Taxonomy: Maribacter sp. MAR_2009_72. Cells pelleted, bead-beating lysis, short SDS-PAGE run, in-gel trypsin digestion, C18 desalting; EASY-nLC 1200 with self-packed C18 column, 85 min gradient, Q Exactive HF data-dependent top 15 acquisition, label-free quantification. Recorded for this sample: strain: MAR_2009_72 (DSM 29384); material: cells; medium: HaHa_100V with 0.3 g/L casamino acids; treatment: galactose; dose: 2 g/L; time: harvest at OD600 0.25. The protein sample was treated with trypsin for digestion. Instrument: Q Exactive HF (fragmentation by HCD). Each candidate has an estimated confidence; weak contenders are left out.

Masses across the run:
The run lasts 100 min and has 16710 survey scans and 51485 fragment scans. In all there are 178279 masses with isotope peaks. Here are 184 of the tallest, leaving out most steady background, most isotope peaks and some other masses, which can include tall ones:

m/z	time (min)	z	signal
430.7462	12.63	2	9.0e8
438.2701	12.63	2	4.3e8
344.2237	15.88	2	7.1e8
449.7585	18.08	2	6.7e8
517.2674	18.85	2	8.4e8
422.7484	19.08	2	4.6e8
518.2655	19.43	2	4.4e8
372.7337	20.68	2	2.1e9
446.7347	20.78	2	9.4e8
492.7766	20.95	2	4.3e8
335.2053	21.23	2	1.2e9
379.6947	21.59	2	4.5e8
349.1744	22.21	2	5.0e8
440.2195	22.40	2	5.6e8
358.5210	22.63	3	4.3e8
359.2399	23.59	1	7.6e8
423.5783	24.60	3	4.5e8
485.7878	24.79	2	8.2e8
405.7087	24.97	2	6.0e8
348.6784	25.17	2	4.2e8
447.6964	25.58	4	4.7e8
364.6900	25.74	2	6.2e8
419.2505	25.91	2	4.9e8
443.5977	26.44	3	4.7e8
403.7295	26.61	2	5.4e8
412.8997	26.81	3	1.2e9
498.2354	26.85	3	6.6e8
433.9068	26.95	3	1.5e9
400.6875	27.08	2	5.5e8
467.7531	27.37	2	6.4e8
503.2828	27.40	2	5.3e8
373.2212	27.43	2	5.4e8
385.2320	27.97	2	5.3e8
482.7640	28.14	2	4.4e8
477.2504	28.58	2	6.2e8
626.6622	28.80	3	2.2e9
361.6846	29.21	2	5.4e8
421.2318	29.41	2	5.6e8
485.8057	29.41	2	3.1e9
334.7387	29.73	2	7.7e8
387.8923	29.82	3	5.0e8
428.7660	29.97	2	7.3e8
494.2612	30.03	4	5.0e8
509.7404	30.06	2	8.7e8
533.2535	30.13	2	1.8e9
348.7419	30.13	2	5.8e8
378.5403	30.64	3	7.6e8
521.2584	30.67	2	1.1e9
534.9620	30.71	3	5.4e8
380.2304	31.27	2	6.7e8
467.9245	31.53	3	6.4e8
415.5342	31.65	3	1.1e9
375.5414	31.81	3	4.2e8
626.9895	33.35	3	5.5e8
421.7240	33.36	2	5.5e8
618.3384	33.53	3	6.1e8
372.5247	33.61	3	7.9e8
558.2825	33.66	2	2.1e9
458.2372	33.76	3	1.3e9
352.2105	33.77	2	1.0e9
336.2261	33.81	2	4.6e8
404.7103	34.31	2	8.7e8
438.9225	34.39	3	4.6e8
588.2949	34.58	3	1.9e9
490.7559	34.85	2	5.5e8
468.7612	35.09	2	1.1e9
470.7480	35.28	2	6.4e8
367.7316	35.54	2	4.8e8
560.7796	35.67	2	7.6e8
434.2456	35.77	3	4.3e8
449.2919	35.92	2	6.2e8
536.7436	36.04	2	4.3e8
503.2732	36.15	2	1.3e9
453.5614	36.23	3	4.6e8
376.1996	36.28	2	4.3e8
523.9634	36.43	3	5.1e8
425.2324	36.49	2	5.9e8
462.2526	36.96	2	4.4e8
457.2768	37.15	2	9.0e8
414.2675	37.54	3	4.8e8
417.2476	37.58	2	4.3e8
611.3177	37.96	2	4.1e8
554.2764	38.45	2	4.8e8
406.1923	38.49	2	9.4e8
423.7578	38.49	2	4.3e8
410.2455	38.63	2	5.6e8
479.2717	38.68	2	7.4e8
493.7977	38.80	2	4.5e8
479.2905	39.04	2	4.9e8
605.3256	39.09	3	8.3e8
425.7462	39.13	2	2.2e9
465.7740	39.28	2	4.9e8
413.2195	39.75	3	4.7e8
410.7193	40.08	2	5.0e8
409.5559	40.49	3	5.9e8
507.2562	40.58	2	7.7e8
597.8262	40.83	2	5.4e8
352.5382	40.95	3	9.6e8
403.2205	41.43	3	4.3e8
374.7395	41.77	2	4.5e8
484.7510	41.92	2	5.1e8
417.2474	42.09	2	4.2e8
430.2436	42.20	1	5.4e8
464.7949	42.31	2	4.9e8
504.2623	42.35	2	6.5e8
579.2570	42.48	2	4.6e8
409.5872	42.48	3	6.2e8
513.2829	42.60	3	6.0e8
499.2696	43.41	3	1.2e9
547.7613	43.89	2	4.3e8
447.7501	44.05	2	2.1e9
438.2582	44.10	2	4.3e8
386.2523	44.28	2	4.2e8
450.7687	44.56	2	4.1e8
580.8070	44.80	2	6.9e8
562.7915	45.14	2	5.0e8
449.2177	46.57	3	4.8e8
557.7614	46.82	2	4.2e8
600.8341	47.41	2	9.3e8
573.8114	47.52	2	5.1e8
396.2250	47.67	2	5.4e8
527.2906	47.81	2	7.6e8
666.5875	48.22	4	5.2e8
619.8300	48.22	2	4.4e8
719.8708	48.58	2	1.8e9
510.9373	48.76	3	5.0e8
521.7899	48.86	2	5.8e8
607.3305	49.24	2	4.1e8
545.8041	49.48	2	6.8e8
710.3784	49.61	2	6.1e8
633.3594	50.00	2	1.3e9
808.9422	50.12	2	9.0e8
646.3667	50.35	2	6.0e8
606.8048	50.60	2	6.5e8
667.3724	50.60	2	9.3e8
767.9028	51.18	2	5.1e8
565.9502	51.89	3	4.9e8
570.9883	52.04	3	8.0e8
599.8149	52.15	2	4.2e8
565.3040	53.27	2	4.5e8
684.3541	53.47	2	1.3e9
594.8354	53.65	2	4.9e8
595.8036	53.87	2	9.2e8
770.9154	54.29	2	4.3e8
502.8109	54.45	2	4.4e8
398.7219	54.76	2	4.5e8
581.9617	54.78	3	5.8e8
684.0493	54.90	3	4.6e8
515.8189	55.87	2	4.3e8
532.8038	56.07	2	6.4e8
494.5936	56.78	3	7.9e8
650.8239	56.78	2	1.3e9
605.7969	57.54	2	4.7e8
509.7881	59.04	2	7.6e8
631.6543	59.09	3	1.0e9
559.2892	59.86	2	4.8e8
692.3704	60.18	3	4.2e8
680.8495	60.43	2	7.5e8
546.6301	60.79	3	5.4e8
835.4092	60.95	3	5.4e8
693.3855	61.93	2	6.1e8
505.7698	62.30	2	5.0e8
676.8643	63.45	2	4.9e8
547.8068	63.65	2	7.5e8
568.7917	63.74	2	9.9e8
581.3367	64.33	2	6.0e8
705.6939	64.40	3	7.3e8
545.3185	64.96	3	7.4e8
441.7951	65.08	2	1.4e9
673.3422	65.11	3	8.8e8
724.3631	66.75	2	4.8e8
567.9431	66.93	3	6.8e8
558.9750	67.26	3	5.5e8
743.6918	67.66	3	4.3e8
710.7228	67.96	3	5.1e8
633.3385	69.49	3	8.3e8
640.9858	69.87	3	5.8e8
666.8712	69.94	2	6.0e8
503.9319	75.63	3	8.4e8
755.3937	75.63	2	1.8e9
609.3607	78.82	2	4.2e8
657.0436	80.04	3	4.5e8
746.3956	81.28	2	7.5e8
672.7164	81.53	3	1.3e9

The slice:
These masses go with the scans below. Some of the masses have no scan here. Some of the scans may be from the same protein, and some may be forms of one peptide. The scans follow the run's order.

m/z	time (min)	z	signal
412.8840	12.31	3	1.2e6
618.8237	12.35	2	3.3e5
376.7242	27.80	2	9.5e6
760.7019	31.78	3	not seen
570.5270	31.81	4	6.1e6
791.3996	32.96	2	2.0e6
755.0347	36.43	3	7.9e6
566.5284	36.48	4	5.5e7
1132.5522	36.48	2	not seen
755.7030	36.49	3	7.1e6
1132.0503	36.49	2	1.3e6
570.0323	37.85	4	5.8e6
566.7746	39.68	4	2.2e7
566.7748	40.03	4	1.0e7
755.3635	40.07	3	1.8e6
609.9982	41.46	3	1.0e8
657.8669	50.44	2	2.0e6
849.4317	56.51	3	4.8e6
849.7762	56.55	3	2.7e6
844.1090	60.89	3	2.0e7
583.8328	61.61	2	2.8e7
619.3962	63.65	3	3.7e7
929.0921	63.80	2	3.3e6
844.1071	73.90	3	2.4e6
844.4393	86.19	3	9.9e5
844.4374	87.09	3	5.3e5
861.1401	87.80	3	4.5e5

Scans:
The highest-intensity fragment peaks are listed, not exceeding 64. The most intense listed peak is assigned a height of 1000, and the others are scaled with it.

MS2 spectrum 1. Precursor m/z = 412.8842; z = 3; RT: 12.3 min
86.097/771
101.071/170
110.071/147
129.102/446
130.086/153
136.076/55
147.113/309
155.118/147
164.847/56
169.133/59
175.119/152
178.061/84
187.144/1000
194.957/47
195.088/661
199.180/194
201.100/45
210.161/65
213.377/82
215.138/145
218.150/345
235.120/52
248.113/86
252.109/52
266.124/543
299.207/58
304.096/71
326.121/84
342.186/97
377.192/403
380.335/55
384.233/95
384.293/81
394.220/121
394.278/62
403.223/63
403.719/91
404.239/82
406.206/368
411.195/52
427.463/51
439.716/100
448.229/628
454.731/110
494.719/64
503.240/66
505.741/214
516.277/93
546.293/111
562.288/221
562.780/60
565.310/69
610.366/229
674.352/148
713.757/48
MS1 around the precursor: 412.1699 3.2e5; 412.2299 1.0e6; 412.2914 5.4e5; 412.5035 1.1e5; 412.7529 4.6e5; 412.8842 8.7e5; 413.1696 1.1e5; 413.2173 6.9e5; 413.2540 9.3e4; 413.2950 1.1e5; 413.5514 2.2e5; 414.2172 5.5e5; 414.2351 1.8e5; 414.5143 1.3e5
Annotated peaks: [(86.097, "immonium L/I"), (101.071, "immonium Q"), (110.071, "immonium H"), (129.102, "y1-18"), (130.086, "y1-17"), (147.113, "y1"), (187.144, "a2"), (215.138, "b2"), (218.150, "y2"), (406.206, "y7^2"), (454.731, "y8^2"), (503.240, "y9-17^2"), (546.293, "y5"), (674.352, "y6")]
Proposed peptide: TLNPHQAEQAK
Chance of being right: 95%

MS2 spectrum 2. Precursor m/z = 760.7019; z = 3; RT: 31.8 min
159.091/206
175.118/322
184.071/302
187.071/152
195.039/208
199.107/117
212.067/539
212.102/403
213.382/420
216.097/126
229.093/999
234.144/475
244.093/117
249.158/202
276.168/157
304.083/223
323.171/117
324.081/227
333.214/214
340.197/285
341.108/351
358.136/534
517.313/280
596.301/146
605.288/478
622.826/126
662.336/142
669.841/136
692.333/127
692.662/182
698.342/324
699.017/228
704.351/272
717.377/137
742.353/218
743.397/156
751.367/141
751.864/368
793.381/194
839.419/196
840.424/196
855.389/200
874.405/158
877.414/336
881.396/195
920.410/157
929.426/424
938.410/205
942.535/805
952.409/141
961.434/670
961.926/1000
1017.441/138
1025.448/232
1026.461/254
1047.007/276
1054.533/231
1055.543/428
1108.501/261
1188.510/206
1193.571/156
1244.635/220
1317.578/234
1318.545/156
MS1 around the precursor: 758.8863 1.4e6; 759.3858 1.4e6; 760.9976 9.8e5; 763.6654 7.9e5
Annotated peaks: [(159.091, "immonium W"), (187.071, "b2"), (234.144, "y2"), (333.214, "y3"), (669.841, "y12^2"), (698.342, "y13^2"), (877.414, "y16^2"), (1047.007, "y19^2"), (1055.543, "y9")]
Proposed peptide: ADPNKPM[+15.9949]NGPGEWNTAHIVSK isolated at M+1
Chance of being right: 80%

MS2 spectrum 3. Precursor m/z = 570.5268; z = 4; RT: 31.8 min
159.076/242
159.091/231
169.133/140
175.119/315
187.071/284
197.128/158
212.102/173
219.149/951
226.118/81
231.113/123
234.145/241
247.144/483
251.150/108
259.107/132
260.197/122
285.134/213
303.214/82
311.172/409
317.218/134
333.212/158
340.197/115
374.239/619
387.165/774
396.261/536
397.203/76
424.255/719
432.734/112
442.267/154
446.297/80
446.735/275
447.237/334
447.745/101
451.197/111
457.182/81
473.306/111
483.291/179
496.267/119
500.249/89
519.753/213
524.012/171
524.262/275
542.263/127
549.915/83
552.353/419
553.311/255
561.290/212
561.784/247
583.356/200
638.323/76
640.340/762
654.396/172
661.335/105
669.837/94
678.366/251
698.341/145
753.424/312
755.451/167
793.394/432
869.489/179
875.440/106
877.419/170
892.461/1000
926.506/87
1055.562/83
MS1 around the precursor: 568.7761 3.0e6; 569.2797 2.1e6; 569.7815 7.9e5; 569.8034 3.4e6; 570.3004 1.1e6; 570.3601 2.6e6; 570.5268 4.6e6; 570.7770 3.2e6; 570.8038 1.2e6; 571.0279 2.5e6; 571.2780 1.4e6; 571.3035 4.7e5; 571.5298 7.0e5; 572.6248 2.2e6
Annotated peaks: [(159.076, "a2"), (159.091, "immonium W"), (187.071, "b2"), (234.145, "y2"), (333.212, "y3"), (446.297, "y4"), (524.012, "y19^4"), (524.262, "y19^4 M+1"), (583.356, "y5"), (654.396, "y6"), (661.335, "y12-17^2"), (669.837, "y12^2"), (755.451, "y7"), (869.489, "y8"), (877.419, "y16^2"), (1055.562, "y9")]
Proposed peptide: ADPNKPM[+15.9949]NGPGEWNTAHIVSK
Chance of being right: 99%

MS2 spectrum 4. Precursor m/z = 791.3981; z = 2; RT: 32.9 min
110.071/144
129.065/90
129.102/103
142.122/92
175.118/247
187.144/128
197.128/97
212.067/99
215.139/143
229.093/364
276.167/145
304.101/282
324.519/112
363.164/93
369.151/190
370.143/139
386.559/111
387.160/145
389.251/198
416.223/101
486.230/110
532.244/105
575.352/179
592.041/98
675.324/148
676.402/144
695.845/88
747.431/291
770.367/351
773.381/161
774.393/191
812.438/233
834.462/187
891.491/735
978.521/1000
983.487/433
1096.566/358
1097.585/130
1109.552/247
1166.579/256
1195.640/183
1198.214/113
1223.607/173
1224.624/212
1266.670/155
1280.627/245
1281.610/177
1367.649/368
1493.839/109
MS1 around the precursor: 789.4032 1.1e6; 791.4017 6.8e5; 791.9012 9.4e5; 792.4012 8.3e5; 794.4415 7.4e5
Annotated peaks: [(175.118, "y1"), (187.144, "a2"), (197.128, "b2-18"), (215.139, "b2"), (389.251, "y3"), (575.352, "y5"), (675.324, "y15-18^2"), (676.402, "y6"), (747.431, "y7"), (834.462, "y8"), (891.491, "y9"), (978.521, "y10"), (1109.552, "y11"), (1166.579, "y12"), (1223.607, "y13"), (1280.627, "y14"), (1367.649, "y15")]
Proposed peptide: ITSGGGMSGSATSVTIR
Chance of being right: 99%

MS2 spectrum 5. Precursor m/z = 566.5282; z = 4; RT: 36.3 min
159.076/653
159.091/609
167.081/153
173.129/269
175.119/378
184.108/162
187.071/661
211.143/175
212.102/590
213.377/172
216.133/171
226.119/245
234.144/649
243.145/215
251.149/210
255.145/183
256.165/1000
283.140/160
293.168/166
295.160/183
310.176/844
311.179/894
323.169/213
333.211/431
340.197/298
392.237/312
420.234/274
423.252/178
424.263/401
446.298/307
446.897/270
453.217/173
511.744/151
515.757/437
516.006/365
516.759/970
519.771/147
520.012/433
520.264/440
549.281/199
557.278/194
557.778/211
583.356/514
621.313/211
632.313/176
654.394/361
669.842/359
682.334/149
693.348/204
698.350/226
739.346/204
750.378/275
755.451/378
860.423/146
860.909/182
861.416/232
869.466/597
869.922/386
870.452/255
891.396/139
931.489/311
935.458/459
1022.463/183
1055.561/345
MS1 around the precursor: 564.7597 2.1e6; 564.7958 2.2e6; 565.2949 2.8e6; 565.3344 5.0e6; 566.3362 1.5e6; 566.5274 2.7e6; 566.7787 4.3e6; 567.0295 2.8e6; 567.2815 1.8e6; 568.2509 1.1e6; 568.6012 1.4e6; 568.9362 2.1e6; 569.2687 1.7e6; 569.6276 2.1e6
Against scan 3, the neutral mass is about 15.99 Da lighter. Shared peaks include that scan's y2, y3, y4, y5, y6, y7, y9 and y12^2. Moved by the same mass, divided by the ion's charge: scan 3's y19^4 to 520.012.
Annotated peaks: [(159.076, "a2"), (159.091, "immonium W"), (187.071, "b2"), (212.102, "internal-GPG"), (216.133, "y2-18"), (234.144, "y2"), (333.211, "y3"), (340.197, "internal-PNK"), (446.298, "y4"), (446.897, "y12^3"), (511.744, "b10^2"), (519.771, "y9-17^2"), (520.012, "y19^4"), (520.264, "y19^4 M+1"), (583.356, "y5"), (621.313, "y11^2"), (654.394, "y6"), (669.842, "y12^2"), (682.334, "internal-PNKPMN"), (698.350, "y13^2"), (755.451, "y7"), (860.423, "y16-18^2"), (860.909, "y16-17^2"), (861.416, "y16-17^2 M+1"), (1022.463, "b10"), (1055.561, "y9")]
Proposed peptide: ADPNKPMNGPGEWNTAHIVSK
Chance of being right: 99%

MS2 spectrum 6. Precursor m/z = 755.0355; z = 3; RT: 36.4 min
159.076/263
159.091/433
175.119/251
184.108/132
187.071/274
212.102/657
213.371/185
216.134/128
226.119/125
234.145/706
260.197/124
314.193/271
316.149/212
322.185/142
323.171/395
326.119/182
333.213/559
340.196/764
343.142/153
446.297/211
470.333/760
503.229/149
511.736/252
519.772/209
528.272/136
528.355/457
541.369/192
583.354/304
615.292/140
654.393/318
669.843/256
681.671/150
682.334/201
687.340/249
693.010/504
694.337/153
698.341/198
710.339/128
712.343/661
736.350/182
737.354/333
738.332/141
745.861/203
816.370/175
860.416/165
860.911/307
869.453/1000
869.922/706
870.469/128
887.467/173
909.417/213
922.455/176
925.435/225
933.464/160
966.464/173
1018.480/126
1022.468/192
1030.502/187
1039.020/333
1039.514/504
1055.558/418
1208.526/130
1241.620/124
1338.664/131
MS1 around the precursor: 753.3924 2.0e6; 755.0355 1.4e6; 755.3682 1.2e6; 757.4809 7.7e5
The same neutral mass as scan 5, at another charge and at about the same time. Recurring here: that scan's y2, y3, y4, y5, y6, y9, y12^2 and y13^2.
Annotated peaks: [(159.076, "a2"), (159.091, "immonium W"), (187.071, "b2"), (212.102, "internal-GPG"), (216.134, "y2-18"), (234.145, "y2"), (322.185, "internal-AHI"), (333.213, "y3"), (340.196, "internal-PNK"), (343.142, "internal-PMN"), (446.297, "y4"), (503.229, "b10-17^2"), (511.736, "b10^2"), (519.772, "y9-17^2"), (583.354, "y5"), (654.393, "y6"), (669.843, "y12^2"), (682.334, "internal-PNKPMN"), (693.010, "y19^3"), (698.341, "y13^2"), (736.350, "b7-18"), (860.416, "y16-18^2"), (860.911, "y16-17^2"), (909.417, "b17^2"), (925.435, "b9"), (933.464, "y17^2"), (1022.468, "b10"), (1030.502, "y19-17^2"), (1039.020, "y19^2"), (1039.514, "y19^2 M+1"), (1055.558, "y9"), (1208.526, "b12"), (1241.620, "y11"), (1338.664, "y12")]
Proposed peptide: ADPNKPMNGPGEWNTAHIVSK
Chance of being right: 99%

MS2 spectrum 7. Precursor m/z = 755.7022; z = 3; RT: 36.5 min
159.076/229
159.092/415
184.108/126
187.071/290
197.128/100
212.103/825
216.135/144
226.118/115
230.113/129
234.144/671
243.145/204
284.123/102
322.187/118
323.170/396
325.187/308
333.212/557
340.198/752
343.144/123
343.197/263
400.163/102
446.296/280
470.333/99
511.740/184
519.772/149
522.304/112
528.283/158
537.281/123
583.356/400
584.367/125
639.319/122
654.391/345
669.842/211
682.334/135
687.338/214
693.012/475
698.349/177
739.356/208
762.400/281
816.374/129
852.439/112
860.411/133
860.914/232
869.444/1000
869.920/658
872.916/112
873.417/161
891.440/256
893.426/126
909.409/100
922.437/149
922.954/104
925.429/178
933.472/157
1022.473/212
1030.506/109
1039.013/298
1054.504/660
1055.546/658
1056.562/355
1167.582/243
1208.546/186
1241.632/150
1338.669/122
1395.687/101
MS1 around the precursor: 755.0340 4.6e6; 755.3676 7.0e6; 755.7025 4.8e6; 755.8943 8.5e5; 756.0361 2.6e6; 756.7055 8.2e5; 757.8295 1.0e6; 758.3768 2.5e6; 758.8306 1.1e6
Annotated peaks: [(159.076, "a2"), (159.092, "immonium W"), (184.108, "internal-PN-28"), (187.071, "b2"), (212.103, "internal-PN"), (216.135, "y2-18"), (234.144, "y2"), (243.145, "internal-NK"), (284.123, "b3"), (322.187, "internal-AHI"), (333.212, "y3"), (340.198, "internal-PNK"), (343.144, "internal-PMN"), (400.163, "internal-PMNG"), (446.296, "y4"), (511.740, "b10^2"), (519.772, "y9-17^2"), (528.283, "y9^2"), (583.356, "y5"), (654.391, "y6"), (669.842, "y12^2"), (682.334, "internal-PNKPMN"), (693.012, "y19^3"), (698.349, "y13^2"), (860.411, "y16-18^2"), (860.914, "y16-17^2"), (909.409, "b17^2"), (925.429, "b9"), (933.472, "y17^2"), (1022.473, "b10"), (1030.506, "y19-17^2"), (1039.013, "y19^2"), (1055.546, "y9"), (1167.582, "y10-17"), (1208.546, "b12"), (1241.632, "y11"), (1338.669, "y12"), (1395.687, "y13")]
Proposed peptide: ADPNKPMNGPGEWNTAHIVSK isolated at M+2
Chance of being right: 99%

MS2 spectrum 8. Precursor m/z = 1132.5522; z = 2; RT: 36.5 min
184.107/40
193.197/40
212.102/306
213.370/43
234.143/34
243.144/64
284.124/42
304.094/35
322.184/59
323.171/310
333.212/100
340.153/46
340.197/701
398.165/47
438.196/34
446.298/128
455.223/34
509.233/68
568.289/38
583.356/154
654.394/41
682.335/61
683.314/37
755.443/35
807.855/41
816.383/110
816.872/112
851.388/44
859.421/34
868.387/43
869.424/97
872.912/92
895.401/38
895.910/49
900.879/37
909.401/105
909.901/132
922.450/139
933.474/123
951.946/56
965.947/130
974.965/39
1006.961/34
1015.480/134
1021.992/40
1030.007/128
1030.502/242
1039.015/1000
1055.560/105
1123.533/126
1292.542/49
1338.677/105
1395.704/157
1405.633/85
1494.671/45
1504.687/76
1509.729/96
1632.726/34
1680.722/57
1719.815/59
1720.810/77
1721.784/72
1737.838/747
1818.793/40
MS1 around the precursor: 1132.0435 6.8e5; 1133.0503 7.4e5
Annotated peaks: [(184.107, "internal-PN-28"), (212.102, "internal-PN"), (234.143, "y2"), (243.144, "internal-NK"), (284.124, "b3"), (322.184, "internal-AHI"), (333.212, "y3"), (340.197, "internal-PNK"), (398.165, "b4"), (446.298, "y4"), (455.223, "internal-DPNK"), (509.233, "b5-17"), (568.289, "internal-PNKPM"), (583.356, "y5"), (654.394, "y6"), (682.335, "internal-PNKPMN"), (755.443, "y7"), (868.387, "b8"), (869.424, "y16^2"), (900.879, "b17-17^2"), (909.401, "b17^2"), (909.901, "b17^2 M+1"), (933.474, "y17^2"), (965.947, "b18^2"), (1006.961, "b19-17^2"), (1015.480, "b19^2"), (1030.007, "y19-18^2"), (1030.502, "y19-17^2"), (1039.015, "y19^2"), (1055.560, "y9"), (1123.533, "precursor-17^2"), (1338.677, "y12"), (1395.704, "y13"), (1509.729, "y14"), (1680.722, "b16"), (1719.815, "y16-18"), (1720.810, "y16-17"), (1737.838, "y16")]
Proposed peptide: ADPNKPMNGPGEWNTAHIVSK isolated at M+1
Chance of being right: 99%

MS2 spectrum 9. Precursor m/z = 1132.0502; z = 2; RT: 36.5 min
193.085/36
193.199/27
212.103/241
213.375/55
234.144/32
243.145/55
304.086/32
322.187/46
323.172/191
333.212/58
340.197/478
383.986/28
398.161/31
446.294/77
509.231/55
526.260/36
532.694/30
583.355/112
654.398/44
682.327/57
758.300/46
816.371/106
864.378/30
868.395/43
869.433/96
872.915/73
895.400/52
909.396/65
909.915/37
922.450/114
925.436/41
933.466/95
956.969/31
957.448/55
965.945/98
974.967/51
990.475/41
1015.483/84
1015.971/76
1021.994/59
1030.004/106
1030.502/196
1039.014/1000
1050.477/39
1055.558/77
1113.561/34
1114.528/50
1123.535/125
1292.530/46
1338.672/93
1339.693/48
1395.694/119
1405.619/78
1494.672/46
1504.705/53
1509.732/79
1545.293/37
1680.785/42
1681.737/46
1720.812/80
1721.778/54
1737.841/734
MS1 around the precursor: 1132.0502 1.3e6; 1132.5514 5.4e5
Same neutral mass as scan 6, in a different charge state and at about the same time. The peaks in common include scan 6's y3, y4, y5, y6, y9, y12, y17^2 and y19^2.
Annotated peaks: [(212.103, "internal-PN"), (234.144, "y2"), (243.145, "internal-NK"), (322.187, "internal-AHI"), (333.212, "y3"), (340.197, "internal-PNK"), (398.161, "b4"), (446.294, "y4"), (509.231, "b5-17"), (526.260, "b5"), (583.355, "y5"), (654.398, "y6"), (682.327, "internal-PNKPMN"), (868.395, "b8"), (909.396, "b17^2"), (933.466, "y17^2"), (965.945, "b18^2"), (990.475, "y18^2"), (1015.483, "b19^2"), (1030.004, "y19-18^2"), (1030.502, "y19-17^2"), (1039.014, "y19^2"), (1050.477, "b20-17^2"), (1055.558, "y9"), (1123.535, "precursor-17^2"), (1338.672, "y12"), (1395.694, "y13"), (1509.732, "y14"), (1720.812, "y16-17"), (1737.841, "y16")]
Proposed peptide: ADPNKPMNGPGEWNTAHIVSK
Chance of being right: 99%

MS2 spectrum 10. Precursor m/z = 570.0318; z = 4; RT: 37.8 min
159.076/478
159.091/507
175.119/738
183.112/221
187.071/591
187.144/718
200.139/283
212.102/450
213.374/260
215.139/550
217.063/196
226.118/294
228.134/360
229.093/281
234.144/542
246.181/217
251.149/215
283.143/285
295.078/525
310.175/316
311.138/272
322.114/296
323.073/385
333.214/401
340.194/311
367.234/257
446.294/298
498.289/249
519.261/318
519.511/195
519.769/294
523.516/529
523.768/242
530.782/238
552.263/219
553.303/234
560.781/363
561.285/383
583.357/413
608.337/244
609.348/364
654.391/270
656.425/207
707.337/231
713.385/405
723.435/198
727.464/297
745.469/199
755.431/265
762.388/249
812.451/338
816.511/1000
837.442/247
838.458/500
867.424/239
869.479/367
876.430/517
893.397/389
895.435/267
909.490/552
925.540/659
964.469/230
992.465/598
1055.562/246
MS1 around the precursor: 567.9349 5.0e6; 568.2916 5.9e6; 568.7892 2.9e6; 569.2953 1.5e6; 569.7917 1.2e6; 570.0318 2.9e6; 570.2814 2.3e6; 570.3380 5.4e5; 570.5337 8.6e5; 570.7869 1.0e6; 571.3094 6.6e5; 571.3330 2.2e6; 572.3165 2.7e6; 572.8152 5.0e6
Against scan 9, the neutral mass is about 14.01 Da heavier. Shared peaks include scan 9's y2, y3, y4, y5, y6 and y9.
Annotated peaks: [(159.076, "a2"), (159.091, "immonium W"), (187.071, "b2"), (212.102, "internal-GPG"), (215.139, "y4-17^2"), (234.144, "y2"), (333.214, "y3"), (446.294, "y4"), (519.769, "y9-17^2"), (523.516, "y19^4"), (523.768, "y19^4 M+1"), (552.263, "y15^3"), (583.357, "y5"), (654.391, "y6"), (755.431, "y7"), (762.388, "y14^2"), (867.424, "y16-18^2"), (869.479, "y8"), (876.430, "y16^2"), (1055.562, "y9")]
Proposed peptide: ADPNKPMNGPGE[+14.0157]WNTAHIVSK
Chance of being right: 80%

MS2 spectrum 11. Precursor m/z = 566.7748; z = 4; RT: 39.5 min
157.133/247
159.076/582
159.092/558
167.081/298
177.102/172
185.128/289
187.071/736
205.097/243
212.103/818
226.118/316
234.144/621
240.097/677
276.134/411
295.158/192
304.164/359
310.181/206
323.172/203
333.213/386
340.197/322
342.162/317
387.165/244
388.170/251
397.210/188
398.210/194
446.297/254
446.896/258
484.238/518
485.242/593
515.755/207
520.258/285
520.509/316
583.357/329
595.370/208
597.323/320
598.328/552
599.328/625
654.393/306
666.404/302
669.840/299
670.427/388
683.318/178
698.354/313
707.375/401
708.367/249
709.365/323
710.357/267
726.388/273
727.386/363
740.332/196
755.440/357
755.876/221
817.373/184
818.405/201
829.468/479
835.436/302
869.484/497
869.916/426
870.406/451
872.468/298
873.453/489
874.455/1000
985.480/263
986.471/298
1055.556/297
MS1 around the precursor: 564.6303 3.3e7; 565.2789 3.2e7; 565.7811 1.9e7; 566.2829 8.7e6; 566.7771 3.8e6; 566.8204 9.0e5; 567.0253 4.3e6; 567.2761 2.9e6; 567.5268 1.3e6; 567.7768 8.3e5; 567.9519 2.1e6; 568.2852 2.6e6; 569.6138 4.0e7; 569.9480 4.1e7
Against scan 9, the neutral mass is about 0.98 Da heavier. Recurring here: that scan's y2, y3, y4, y5, y6 and y9.
Annotated peaks: [(159.076, "a2"), (159.092, "immonium W"), (187.071, "b2"), (212.103, "internal-GPG"), (234.144, "y2"), (333.213, "y3"), (340.197, "internal-PNK"), (446.297, "y4"), (446.896, "y12^3"), (520.258, "y19^4"), (520.509, "y19^4 M+1"), (583.357, "y5"), (654.393, "y6"), (669.840, "y12^2"), (683.318, "internal-PNKPMN[+0.9840]"), (698.354, "y13^2"), (755.440, "y7"), (869.484, "y8"), (869.916, "y16^2"), (1055.556, "y9")]
Proposed peptide: ADPNKPMN[+0.9840]GPGEWNTAHIVSK
Chance of being right: 95%

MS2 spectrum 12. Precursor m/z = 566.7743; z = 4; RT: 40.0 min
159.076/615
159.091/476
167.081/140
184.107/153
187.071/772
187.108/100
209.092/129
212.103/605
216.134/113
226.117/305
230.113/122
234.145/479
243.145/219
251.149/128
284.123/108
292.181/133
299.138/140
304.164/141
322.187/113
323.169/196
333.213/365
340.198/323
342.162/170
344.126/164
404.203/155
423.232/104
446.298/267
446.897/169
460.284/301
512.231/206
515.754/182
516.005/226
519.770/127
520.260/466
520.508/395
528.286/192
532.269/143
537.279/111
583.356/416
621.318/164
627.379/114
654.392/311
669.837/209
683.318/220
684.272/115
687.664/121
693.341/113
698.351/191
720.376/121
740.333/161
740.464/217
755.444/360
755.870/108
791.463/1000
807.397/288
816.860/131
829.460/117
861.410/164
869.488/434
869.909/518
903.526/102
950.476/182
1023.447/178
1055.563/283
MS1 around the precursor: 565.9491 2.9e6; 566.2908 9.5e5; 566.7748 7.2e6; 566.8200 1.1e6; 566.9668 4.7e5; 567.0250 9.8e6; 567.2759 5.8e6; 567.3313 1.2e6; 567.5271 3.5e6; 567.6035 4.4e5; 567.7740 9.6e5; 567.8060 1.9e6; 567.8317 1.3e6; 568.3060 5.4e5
The same precursor as scan 11. Shared peaks include that scan's y7, y8, y9, y12^2, y12^3, y13^2, y16^2 and y19^4.
Annotated peaks: [(159.076, "a2"), (159.091, "immonium W"), (184.107, "internal-PN-28"), (187.071, "b2"), (187.108, "internal-VS"), (212.103, "internal-PN"), (216.134, "y2-18"), (234.145, "y2"), (243.145, "internal-NK"), (251.149, "internal-HI"), (284.123, "b3"), (292.181, "y5^2"), (322.187, "internal-AHI"), (333.213, "y3"), (340.198, "internal-PNK"), (344.126, "internal-PMN[+0.9840]"), (423.232, "internal-TAHI"), (446.298, "y4"), (446.897, "y12^3"), (512.231, "b10^2"), (519.770, "y9-17^2"), (520.260, "y19^4"), (520.508, "y19^4 M+1"), (528.286, "y9^2"), (583.356, "y5"), (621.318, "y11^2"), (654.392, "y6"), (669.837, "y12^2"), (683.318, "internal-PNKPMN[+0.9840]"), (693.341, "y19^3"), (698.351, "y13^2"), (755.444, "y7"), (755.870, "y14^2"), (861.410, "y16-17^2"), (869.488, "y8"), (869.909, "y16^2"), (1023.447, "b10"), (1055.563, "y9")]
Proposed peptide: ADPNKPMN[+0.9840]GPGEWNTAHIVSK
Chance of being right: 98%

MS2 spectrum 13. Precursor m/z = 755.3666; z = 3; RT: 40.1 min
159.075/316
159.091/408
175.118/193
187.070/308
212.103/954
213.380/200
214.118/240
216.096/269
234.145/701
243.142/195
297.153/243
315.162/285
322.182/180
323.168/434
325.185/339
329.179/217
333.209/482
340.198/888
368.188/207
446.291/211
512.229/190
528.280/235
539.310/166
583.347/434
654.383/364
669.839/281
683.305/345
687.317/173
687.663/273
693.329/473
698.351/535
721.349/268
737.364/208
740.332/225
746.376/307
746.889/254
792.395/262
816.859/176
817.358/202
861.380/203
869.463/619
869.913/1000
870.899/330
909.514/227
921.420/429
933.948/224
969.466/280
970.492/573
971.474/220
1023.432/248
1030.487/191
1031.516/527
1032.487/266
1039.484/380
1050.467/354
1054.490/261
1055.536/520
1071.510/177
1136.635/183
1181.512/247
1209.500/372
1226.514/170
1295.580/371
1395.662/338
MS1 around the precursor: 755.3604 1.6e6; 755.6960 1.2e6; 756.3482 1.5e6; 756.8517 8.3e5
Same neutral mass as scan 11, at another charge. The peaks in common include scan 11's y3, y4, y5, y6, y9, y12^2, y13^2 and y16^2.
Annotated peaks: [(159.075, "a2"), (159.091, "immonium W"), (187.070, "b2"), (212.103, "internal-GPG"), (234.145, "y2"), (322.182, "internal-AHI"), (333.209, "y3"), (446.291, "y4"), (512.229, "b10^2"), (528.280, "y9^2"), (583.347, "y5"), (654.383, "y6"), (669.839, "y12^2"), (698.351, "y13^2"), (861.380, "y16-17^2"), (869.463, "y8"), (869.913, "y16^2"), (933.948, "y17^2"), (1023.432, "b10"), (1030.487, "y19-18^2"), (1039.484, "y19^2"), (1050.467, "b20-18^2"), (1055.536, "y9"), (1181.512, "a12"), (1209.500, "b12"), (1395.662, "y13")]
Proposed peptide: ADPNKPMN[+0.9840]GPGEWNTAHIVSK
Chance of being right: 95%

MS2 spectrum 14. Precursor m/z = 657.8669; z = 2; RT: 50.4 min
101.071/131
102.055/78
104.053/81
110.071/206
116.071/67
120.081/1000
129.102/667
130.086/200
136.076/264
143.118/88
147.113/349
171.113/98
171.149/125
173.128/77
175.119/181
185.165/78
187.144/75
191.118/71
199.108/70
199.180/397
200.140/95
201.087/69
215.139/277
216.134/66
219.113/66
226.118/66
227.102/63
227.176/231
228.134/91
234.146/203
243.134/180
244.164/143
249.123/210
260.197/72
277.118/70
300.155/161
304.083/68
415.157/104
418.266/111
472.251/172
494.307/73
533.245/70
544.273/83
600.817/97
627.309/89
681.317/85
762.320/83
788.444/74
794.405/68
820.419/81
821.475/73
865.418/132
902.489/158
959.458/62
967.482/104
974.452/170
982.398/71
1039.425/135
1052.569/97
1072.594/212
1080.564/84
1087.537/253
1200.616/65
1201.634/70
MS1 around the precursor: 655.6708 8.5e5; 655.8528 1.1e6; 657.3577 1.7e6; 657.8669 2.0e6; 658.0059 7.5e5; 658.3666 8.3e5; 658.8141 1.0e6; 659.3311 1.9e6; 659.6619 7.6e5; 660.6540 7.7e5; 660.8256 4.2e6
Annotated peaks: [(101.071, "immonium Q"), (102.055, "immonium E"), (129.102, "y1-18"), (130.086, "y1-17"), (147.113, "y1"), (215.139, "a2"), (243.134, "b2"), (260.197, "y2"), (300.155, "b3"), (418.266, "y4"), (788.444, "y7"), (902.489, "y8"), (967.482, "b9-17"), (1072.594, "y10"), (1201.634, "y11")]
Proposed peptide: IEGLNQEISALK
Chance of being right: 99%

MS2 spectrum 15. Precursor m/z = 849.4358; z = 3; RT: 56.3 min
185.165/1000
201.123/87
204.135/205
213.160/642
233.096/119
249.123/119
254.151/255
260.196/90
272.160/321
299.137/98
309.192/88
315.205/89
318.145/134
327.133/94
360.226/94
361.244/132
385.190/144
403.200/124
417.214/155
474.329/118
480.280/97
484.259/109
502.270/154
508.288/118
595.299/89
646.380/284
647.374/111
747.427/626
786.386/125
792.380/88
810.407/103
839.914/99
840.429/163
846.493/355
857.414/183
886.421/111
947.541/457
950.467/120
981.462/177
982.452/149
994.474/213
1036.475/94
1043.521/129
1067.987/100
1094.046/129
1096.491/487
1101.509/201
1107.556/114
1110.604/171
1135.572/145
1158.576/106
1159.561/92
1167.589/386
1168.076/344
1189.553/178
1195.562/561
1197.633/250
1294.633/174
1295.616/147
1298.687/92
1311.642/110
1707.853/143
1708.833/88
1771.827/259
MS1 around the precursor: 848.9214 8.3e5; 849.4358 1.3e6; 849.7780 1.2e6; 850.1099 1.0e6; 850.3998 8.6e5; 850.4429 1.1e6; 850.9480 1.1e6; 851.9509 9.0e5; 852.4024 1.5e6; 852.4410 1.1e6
Annotated peaks: [(185.165, "a2"), (213.160, "b2"), (249.123, "internal-FT"), (260.196, "y2"), (315.205, "internal-SVK"), (360.226, "b3"), (361.244, "y3"), (474.329, "y4"), (646.380, "y6"), (647.374, "b6"), (747.427, "y7"), (846.493, "y8"), (886.421, "y16^2"), (947.541, "y9"), (950.467, "y17^2"), (1043.521, "y19^2"), (1094.046, "y20^2"), (1110.604, "y10"), (1158.576, "y21-18^2"), (1167.589, "y21^2"), (1197.633, "y11"), (1298.687, "y12"), (1707.853, "y16-64"), (1771.827, "y16")]
Proposed peptide: LVFTSVKPM[+15.9949]NDTSYTVTGDLTIK
Chance of being right: 90%
Likely co-fragmented peptide: LSGQGFLHAYDYLGR/2 at m/z 848.93, with b2 201.123, y4 508.288, y7 857.414, y8 994.474, y9 1107.556, y11 1311.642

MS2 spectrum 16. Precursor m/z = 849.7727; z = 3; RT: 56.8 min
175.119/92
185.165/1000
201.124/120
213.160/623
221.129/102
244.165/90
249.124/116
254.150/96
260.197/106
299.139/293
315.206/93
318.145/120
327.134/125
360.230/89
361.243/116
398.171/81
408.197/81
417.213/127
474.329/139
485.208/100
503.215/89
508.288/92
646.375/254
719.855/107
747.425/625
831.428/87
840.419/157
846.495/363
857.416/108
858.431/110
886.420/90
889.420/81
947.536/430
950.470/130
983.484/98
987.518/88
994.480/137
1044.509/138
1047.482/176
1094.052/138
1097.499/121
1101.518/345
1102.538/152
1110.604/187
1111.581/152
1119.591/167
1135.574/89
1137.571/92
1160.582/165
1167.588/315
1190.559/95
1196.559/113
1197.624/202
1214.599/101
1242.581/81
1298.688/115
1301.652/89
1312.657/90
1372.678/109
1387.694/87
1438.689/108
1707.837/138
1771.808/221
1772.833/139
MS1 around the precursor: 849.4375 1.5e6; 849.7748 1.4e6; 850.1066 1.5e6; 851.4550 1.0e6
Annotated peaks: [(185.165, "a2"), (201.124, "internal-TV"), (213.160, "b2"), (221.129, "internal-FT-28"), (249.124, "internal-FT"), (260.197, "y2"), (315.206, "internal-SVK"), (360.230, "b3"), (361.243, "y3"), (474.329, "y4"), (646.375, "y6"), (747.425, "y7"), (846.495, "y8"), (886.420, "y16^2"), (947.536, "y9"), (950.470, "y17^2"), (1094.052, "y20^2"), (1110.604, "y10"), (1135.574, "y21-64^2"), (1167.588, "y21^2"), (1197.624, "y11"), (1298.688, "y12"), (1707.837, "y16-64")]
Proposed peptide: LVFTSVKPM[+15.9949]NDTSYTVTGDLTIK isolated at M+1
Chance of being right: 99%

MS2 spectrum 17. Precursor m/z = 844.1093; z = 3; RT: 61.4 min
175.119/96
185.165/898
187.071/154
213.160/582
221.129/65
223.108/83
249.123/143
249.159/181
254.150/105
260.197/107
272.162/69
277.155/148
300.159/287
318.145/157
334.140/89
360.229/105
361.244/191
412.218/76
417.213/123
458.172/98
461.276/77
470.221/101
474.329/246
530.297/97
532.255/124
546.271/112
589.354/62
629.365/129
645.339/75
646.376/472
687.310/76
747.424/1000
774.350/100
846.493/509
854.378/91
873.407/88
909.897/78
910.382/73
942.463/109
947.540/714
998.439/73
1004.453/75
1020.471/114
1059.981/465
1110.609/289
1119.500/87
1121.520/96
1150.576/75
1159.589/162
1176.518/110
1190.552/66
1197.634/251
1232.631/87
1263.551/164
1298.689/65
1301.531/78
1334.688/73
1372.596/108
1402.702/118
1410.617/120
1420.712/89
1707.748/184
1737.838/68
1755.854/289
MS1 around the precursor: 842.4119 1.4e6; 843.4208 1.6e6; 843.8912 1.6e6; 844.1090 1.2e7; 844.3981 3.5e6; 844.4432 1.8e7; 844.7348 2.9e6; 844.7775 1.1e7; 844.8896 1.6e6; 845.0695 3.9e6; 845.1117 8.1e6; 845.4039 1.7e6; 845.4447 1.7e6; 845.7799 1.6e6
Relative to scan 15, this peptide measures about 15.98 Da lighter. Recurring here: that scan's y4, y6, y7, y8, y9, y10, y11 and y12. Moved by the same mass, divided by the ion's charge: that scan's y16 to 1755.854, y21^2 to 1159.589.
Annotated peaks: [(185.165, "a2"), (213.160, "b2"), (221.129, "internal-FT-28"), (249.123, "internal-FT"), (260.197, "y2"), (360.229, "b3"), (361.244, "y3"), (458.172, "internal-PMND"), (461.276, "b4"), (474.329, "y4"), (530.297, "b5-18"), (589.354, "y5"), (629.365, "b6-18"), (646.376, "y6"), (747.424, "y7"), (846.493, "y8"), (947.540, "y9"), (1110.609, "y10"), (1150.576, "y21-18^2"), (1159.589, "y21^2"), (1197.634, "y11"), (1232.631, "b11"), (1298.689, "y12"), (1402.702, "b13-18"), (1420.712, "b13"), (1737.838, "y16-18"), (1755.854, "y16")]
Proposed peptide: LVFTSVKPMNDTSYTVTGDLTIK
Chance of being right: 99%

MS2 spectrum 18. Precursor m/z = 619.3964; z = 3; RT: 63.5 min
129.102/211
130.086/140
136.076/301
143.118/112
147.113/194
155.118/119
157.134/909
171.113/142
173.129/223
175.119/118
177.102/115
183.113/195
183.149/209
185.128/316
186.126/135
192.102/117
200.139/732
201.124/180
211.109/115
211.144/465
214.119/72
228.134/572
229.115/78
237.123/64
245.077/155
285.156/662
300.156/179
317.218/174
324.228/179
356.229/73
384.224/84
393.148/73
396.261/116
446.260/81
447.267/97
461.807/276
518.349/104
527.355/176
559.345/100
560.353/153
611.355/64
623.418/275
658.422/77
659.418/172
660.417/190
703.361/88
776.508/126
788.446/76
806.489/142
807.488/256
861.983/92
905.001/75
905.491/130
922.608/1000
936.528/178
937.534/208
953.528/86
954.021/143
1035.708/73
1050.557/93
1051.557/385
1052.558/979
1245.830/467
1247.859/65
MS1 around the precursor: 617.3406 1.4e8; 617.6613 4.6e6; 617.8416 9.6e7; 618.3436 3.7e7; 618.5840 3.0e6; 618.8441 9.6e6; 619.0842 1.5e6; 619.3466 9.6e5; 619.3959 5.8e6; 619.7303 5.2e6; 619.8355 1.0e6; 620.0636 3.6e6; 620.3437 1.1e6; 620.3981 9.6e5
Annotated peaks: [(129.102, "y1-18"), (130.086, "y1-17"), (147.113, "y1"), (200.139, "a2"), (211.109, "b2-17"), (228.134, "b2"), (285.156, "b3"), (317.218, "y3"), (324.228, "internal-PII"), (384.224, "internal-GINV"), (396.261, "internal-PGIK"), (461.807, "y9^2"), (518.349, "y10^2"), (527.355, "y5"), (611.355, "b6"), (623.418, "y12^2"), (922.608, "y9"), (1245.830, "y12")]
Proposed peptide: NLGINVPIIPGIKPIAVK
Chance of being right: 90%

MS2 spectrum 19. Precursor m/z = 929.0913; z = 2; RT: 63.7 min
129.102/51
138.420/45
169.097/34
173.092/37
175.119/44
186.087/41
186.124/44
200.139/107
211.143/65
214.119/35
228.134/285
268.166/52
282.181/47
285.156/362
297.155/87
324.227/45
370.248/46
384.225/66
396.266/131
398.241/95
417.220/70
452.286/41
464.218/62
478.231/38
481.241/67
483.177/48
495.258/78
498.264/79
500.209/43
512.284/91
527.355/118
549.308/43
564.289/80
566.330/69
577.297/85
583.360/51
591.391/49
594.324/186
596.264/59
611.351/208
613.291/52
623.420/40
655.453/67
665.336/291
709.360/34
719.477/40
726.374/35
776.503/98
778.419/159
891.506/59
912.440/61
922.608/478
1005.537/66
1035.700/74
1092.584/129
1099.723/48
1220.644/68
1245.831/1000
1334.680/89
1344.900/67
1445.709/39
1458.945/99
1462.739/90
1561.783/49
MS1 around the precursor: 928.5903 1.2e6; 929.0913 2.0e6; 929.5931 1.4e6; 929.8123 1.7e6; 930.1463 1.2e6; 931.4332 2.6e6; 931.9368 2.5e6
Annotated peaks: [(129.102, "y1-18"), (186.124, "internal-NV-28"), (200.139, "a2"), (211.143, "internal-PI"), (214.119, "internal-NV"), (228.134, "b2"), (268.166, "internal-IPG"), (282.181, "internal-PIA"), (285.156, "b3"), (324.227, "internal-PII"), (370.248, "a4"), (384.225, "internal-GINV"), (398.241, "b4"), (495.258, "b5-17"), (512.284, "b5"), (527.355, "y5"), (583.360, "a6"), (591.391, "internal-PIIPGI"), (594.324, "b6-17"), (611.351, "b6"), (623.420, "y12^2"), (655.453, "y6"), (922.608, "y9"), (1035.700, "y10"), (1245.831, "y12"), (1344.900, "y13"), (1458.945, "y14")]
Proposed peptide: NLGINVPIIPGIKPIAVK isolated at M+1
Chance of being right: 99%

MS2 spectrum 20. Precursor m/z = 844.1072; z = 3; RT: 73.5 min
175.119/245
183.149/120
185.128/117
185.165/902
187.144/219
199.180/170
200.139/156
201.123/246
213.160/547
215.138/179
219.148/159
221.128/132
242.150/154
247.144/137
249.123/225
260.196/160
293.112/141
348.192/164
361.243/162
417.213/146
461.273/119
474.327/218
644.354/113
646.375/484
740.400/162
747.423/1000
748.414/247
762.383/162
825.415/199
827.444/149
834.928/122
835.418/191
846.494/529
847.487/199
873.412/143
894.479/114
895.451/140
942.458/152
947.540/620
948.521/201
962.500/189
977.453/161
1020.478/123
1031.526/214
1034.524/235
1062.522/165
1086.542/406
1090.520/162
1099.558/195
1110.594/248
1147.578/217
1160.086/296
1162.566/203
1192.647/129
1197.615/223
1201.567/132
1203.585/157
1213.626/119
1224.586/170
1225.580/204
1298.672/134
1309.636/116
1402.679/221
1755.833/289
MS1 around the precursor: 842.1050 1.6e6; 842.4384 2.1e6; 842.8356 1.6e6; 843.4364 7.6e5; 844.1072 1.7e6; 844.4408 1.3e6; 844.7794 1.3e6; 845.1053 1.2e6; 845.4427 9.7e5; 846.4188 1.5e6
Same precursor as scan 17, but 12 min later. The peaks in common include scan 17's y6, y7, y8, y9, y10, y11, y12 and y16.
Annotated peaks: [(185.165, "a2"), (187.144, "internal-LT-28"), (201.123, "internal-TV"), (213.160, "b2"), (215.138, "internal-LT"), (219.148, "internal-VF-28"), (221.128, "internal-FT-28"), (247.144, "internal-VF"), (249.123, "internal-FT"), (260.196, "y2"), (348.192, "internal-VFT"), (361.243, "y3"), (461.273, "b4"), (474.327, "y4"), (646.375, "y6"), (747.423, "y7"), (846.494, "y8"), (942.458, "y17^2"), (947.540, "y9"), (1020.478, "b19-17^2"), (1110.594, "y10"), (1197.615, "y11"), (1298.672, "y12"), (1402.679, "b13-18"), (1755.833, "y16")]
Proposed peptide: LVFTSVKPMNDTSYTVTGDLTIK
Chance of being right: 99%

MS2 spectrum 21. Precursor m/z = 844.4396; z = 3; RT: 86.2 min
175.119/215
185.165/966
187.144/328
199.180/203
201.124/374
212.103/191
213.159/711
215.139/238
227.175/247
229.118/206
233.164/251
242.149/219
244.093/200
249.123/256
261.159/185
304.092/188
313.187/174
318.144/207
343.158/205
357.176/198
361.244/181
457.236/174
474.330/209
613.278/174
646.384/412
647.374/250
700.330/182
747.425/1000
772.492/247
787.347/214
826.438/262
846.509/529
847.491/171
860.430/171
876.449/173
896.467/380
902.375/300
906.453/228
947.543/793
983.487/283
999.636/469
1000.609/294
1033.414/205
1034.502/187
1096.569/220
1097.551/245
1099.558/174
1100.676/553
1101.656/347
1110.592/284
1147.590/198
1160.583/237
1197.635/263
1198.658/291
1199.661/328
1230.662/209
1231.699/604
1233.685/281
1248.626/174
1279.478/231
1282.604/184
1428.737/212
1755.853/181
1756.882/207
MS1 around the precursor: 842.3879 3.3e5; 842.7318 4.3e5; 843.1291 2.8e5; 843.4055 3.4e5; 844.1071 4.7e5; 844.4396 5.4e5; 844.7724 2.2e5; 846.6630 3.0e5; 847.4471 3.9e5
Annotated peaks: [(185.165, "a2"), (213.159, "b2"), (361.244, "y3"), (474.330, "y4"), (646.384, "y6"), (647.374, "b6"), (747.425, "y7"), (846.509, "y8"), (947.543, "y9"), (983.487, "y18-17^2"), (1110.592, "y10"), (1197.635, "y11"), (1755.853, "y16")]
Proposed peptide: LVFTSVKPMNDTSYTVTGDLTIK isolated at M+1
Chance of being right: 75%
Other contenders: LVFTSVKPMN[+0.9840]DTSYTVTGDLTIK - 10%
Deamidation and a 13C precursor both add about 1 Da.

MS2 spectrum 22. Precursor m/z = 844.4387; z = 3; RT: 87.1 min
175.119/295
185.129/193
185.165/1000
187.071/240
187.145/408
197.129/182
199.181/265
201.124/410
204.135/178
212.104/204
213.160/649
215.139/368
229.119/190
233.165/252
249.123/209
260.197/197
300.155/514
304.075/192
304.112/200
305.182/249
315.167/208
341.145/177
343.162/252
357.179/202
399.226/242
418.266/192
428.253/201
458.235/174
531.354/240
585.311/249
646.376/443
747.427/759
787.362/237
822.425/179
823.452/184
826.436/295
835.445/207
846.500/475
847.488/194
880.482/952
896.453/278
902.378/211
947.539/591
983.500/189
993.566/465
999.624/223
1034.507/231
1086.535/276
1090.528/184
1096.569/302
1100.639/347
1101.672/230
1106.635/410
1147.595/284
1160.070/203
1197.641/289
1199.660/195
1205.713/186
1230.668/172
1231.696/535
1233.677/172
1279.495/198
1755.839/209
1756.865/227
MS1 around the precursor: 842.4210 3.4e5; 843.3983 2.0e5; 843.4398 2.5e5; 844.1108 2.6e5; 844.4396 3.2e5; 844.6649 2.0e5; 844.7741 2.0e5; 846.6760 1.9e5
Against scan 17, this peptide measures about 0.99 Da heavier. Shared peaks include that scan's b2, y2, y6, y7, y8, y9 and y11. Shifted by that mass, divided by the ion's charge: scan 17's y16 to 1756.865, y21^2 to 1160.070.
Annotated peaks: [(185.165, "a2"), (213.160, "b2"), (260.197, "y2"), (304.112, "internal-DTS"), (428.253, "b8-17^2"), (646.376, "y6"), (747.427, "y7"), (846.500, "y8"), (947.539, "y9"), (983.500, "y18-18^2"), (1086.535, "y20^2"), (1160.070, "y21^2"), (1197.641, "y11"), (1756.865, "y16")]
Proposed peptide: LVFTSVKPMN[+0.9840]DTSYTVTGDLTIK
Chance of being right: 70%
Other contenders: LVFTSVKPMNDTSYTVTGDLTIK isolated at M+1 - 5%
Deamidation and a 13C precursor both add about 1 Da.

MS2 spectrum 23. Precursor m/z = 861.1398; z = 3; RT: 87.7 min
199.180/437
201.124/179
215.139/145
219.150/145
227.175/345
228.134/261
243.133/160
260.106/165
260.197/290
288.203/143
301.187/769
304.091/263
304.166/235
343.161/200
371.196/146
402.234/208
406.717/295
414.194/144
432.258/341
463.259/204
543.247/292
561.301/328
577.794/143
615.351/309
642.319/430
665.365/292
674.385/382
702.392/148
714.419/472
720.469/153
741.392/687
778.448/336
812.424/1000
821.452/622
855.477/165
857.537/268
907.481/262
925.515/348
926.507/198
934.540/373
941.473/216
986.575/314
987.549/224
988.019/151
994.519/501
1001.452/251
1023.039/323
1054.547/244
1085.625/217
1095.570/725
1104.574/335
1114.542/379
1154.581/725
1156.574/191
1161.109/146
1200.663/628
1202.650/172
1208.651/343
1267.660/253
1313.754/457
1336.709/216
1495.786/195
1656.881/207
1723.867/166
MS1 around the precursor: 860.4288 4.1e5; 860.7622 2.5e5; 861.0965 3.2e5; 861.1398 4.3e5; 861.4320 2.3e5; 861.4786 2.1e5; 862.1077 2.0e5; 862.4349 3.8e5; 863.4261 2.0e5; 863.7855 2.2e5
Annotated peaks: none
Proposed peptide: no peptide assigned
Some peaks fit a peptide that may have been co-isolated: MVHNGIEYGLMQLTSEIYDVLR/3 at m/z 861.10, with y2 288.203, y5 665.365, y6 778.448, y8 994.519, b9 1001.452, y9 1095.570, b10 1114.542, y10 1208.651, y11 1336.709

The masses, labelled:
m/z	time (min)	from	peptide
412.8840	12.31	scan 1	TLNPHQAEQAK
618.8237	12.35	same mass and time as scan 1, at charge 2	TLNPHQAEQAK
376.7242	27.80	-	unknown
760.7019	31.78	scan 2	ADPNKPM[+15.9949]NGPGEWNTAHIVSK isolated at M+1 (uncertain)
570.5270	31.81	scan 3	ADPNKPM[+15.9949]NGPGEWNTAHIVSK
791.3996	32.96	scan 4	ITSGGGMSGSATSVTIR
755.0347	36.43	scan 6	ADPNKPMNGPGEWNTAHIVSK
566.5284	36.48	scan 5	ADPNKPMNGPGEWNTAHIVSK
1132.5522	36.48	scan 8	ADPNKPMNGPGEWNTAHIVSK isolated at M+1
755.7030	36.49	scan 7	ADPNKPMNGPGEWNTAHIVSK isolated at M+2
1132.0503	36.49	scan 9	ADPNKPMNGPGEWNTAHIVSK
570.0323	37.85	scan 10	ADPNKPMNGPGE[+14.0157]WNTAHIVSK (uncertain)
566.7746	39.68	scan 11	ADPNKPMN[+0.9840]GPGEWNTAHIVSK
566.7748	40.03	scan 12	ADPNKPMN[+0.9840]GPGEWNTAHIVSK
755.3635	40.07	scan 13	ADPNKPMN[+0.9840]GPGEWNTAHIVSK
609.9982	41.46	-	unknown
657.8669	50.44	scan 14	IEGLNQEISALK
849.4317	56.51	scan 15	LVFTSVKPM[+15.9949]NDTSYTVTGDLTIK
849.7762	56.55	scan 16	LVFTSVKPM[+15.9949]NDTSYTVTGDLTIK isolated at M+1
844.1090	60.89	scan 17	LVFTSVKPMNDTSYTVTGDLTIK
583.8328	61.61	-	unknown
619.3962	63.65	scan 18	NLGINVPIIPGIKPIAVK
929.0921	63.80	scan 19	NLGINVPIIPGIKPIAVK isolated at M+1
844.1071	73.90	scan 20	LVFTSVKPMNDTSYTVTGDLTIK
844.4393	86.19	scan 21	LVFTSVKPMNDTSYTVTGDLTIK isolated at M+1 (uncertain)
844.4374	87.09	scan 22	LVFTSVKPMN[+0.9840]DTSYTVTGDLTIK (uncertain)
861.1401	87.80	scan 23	unknown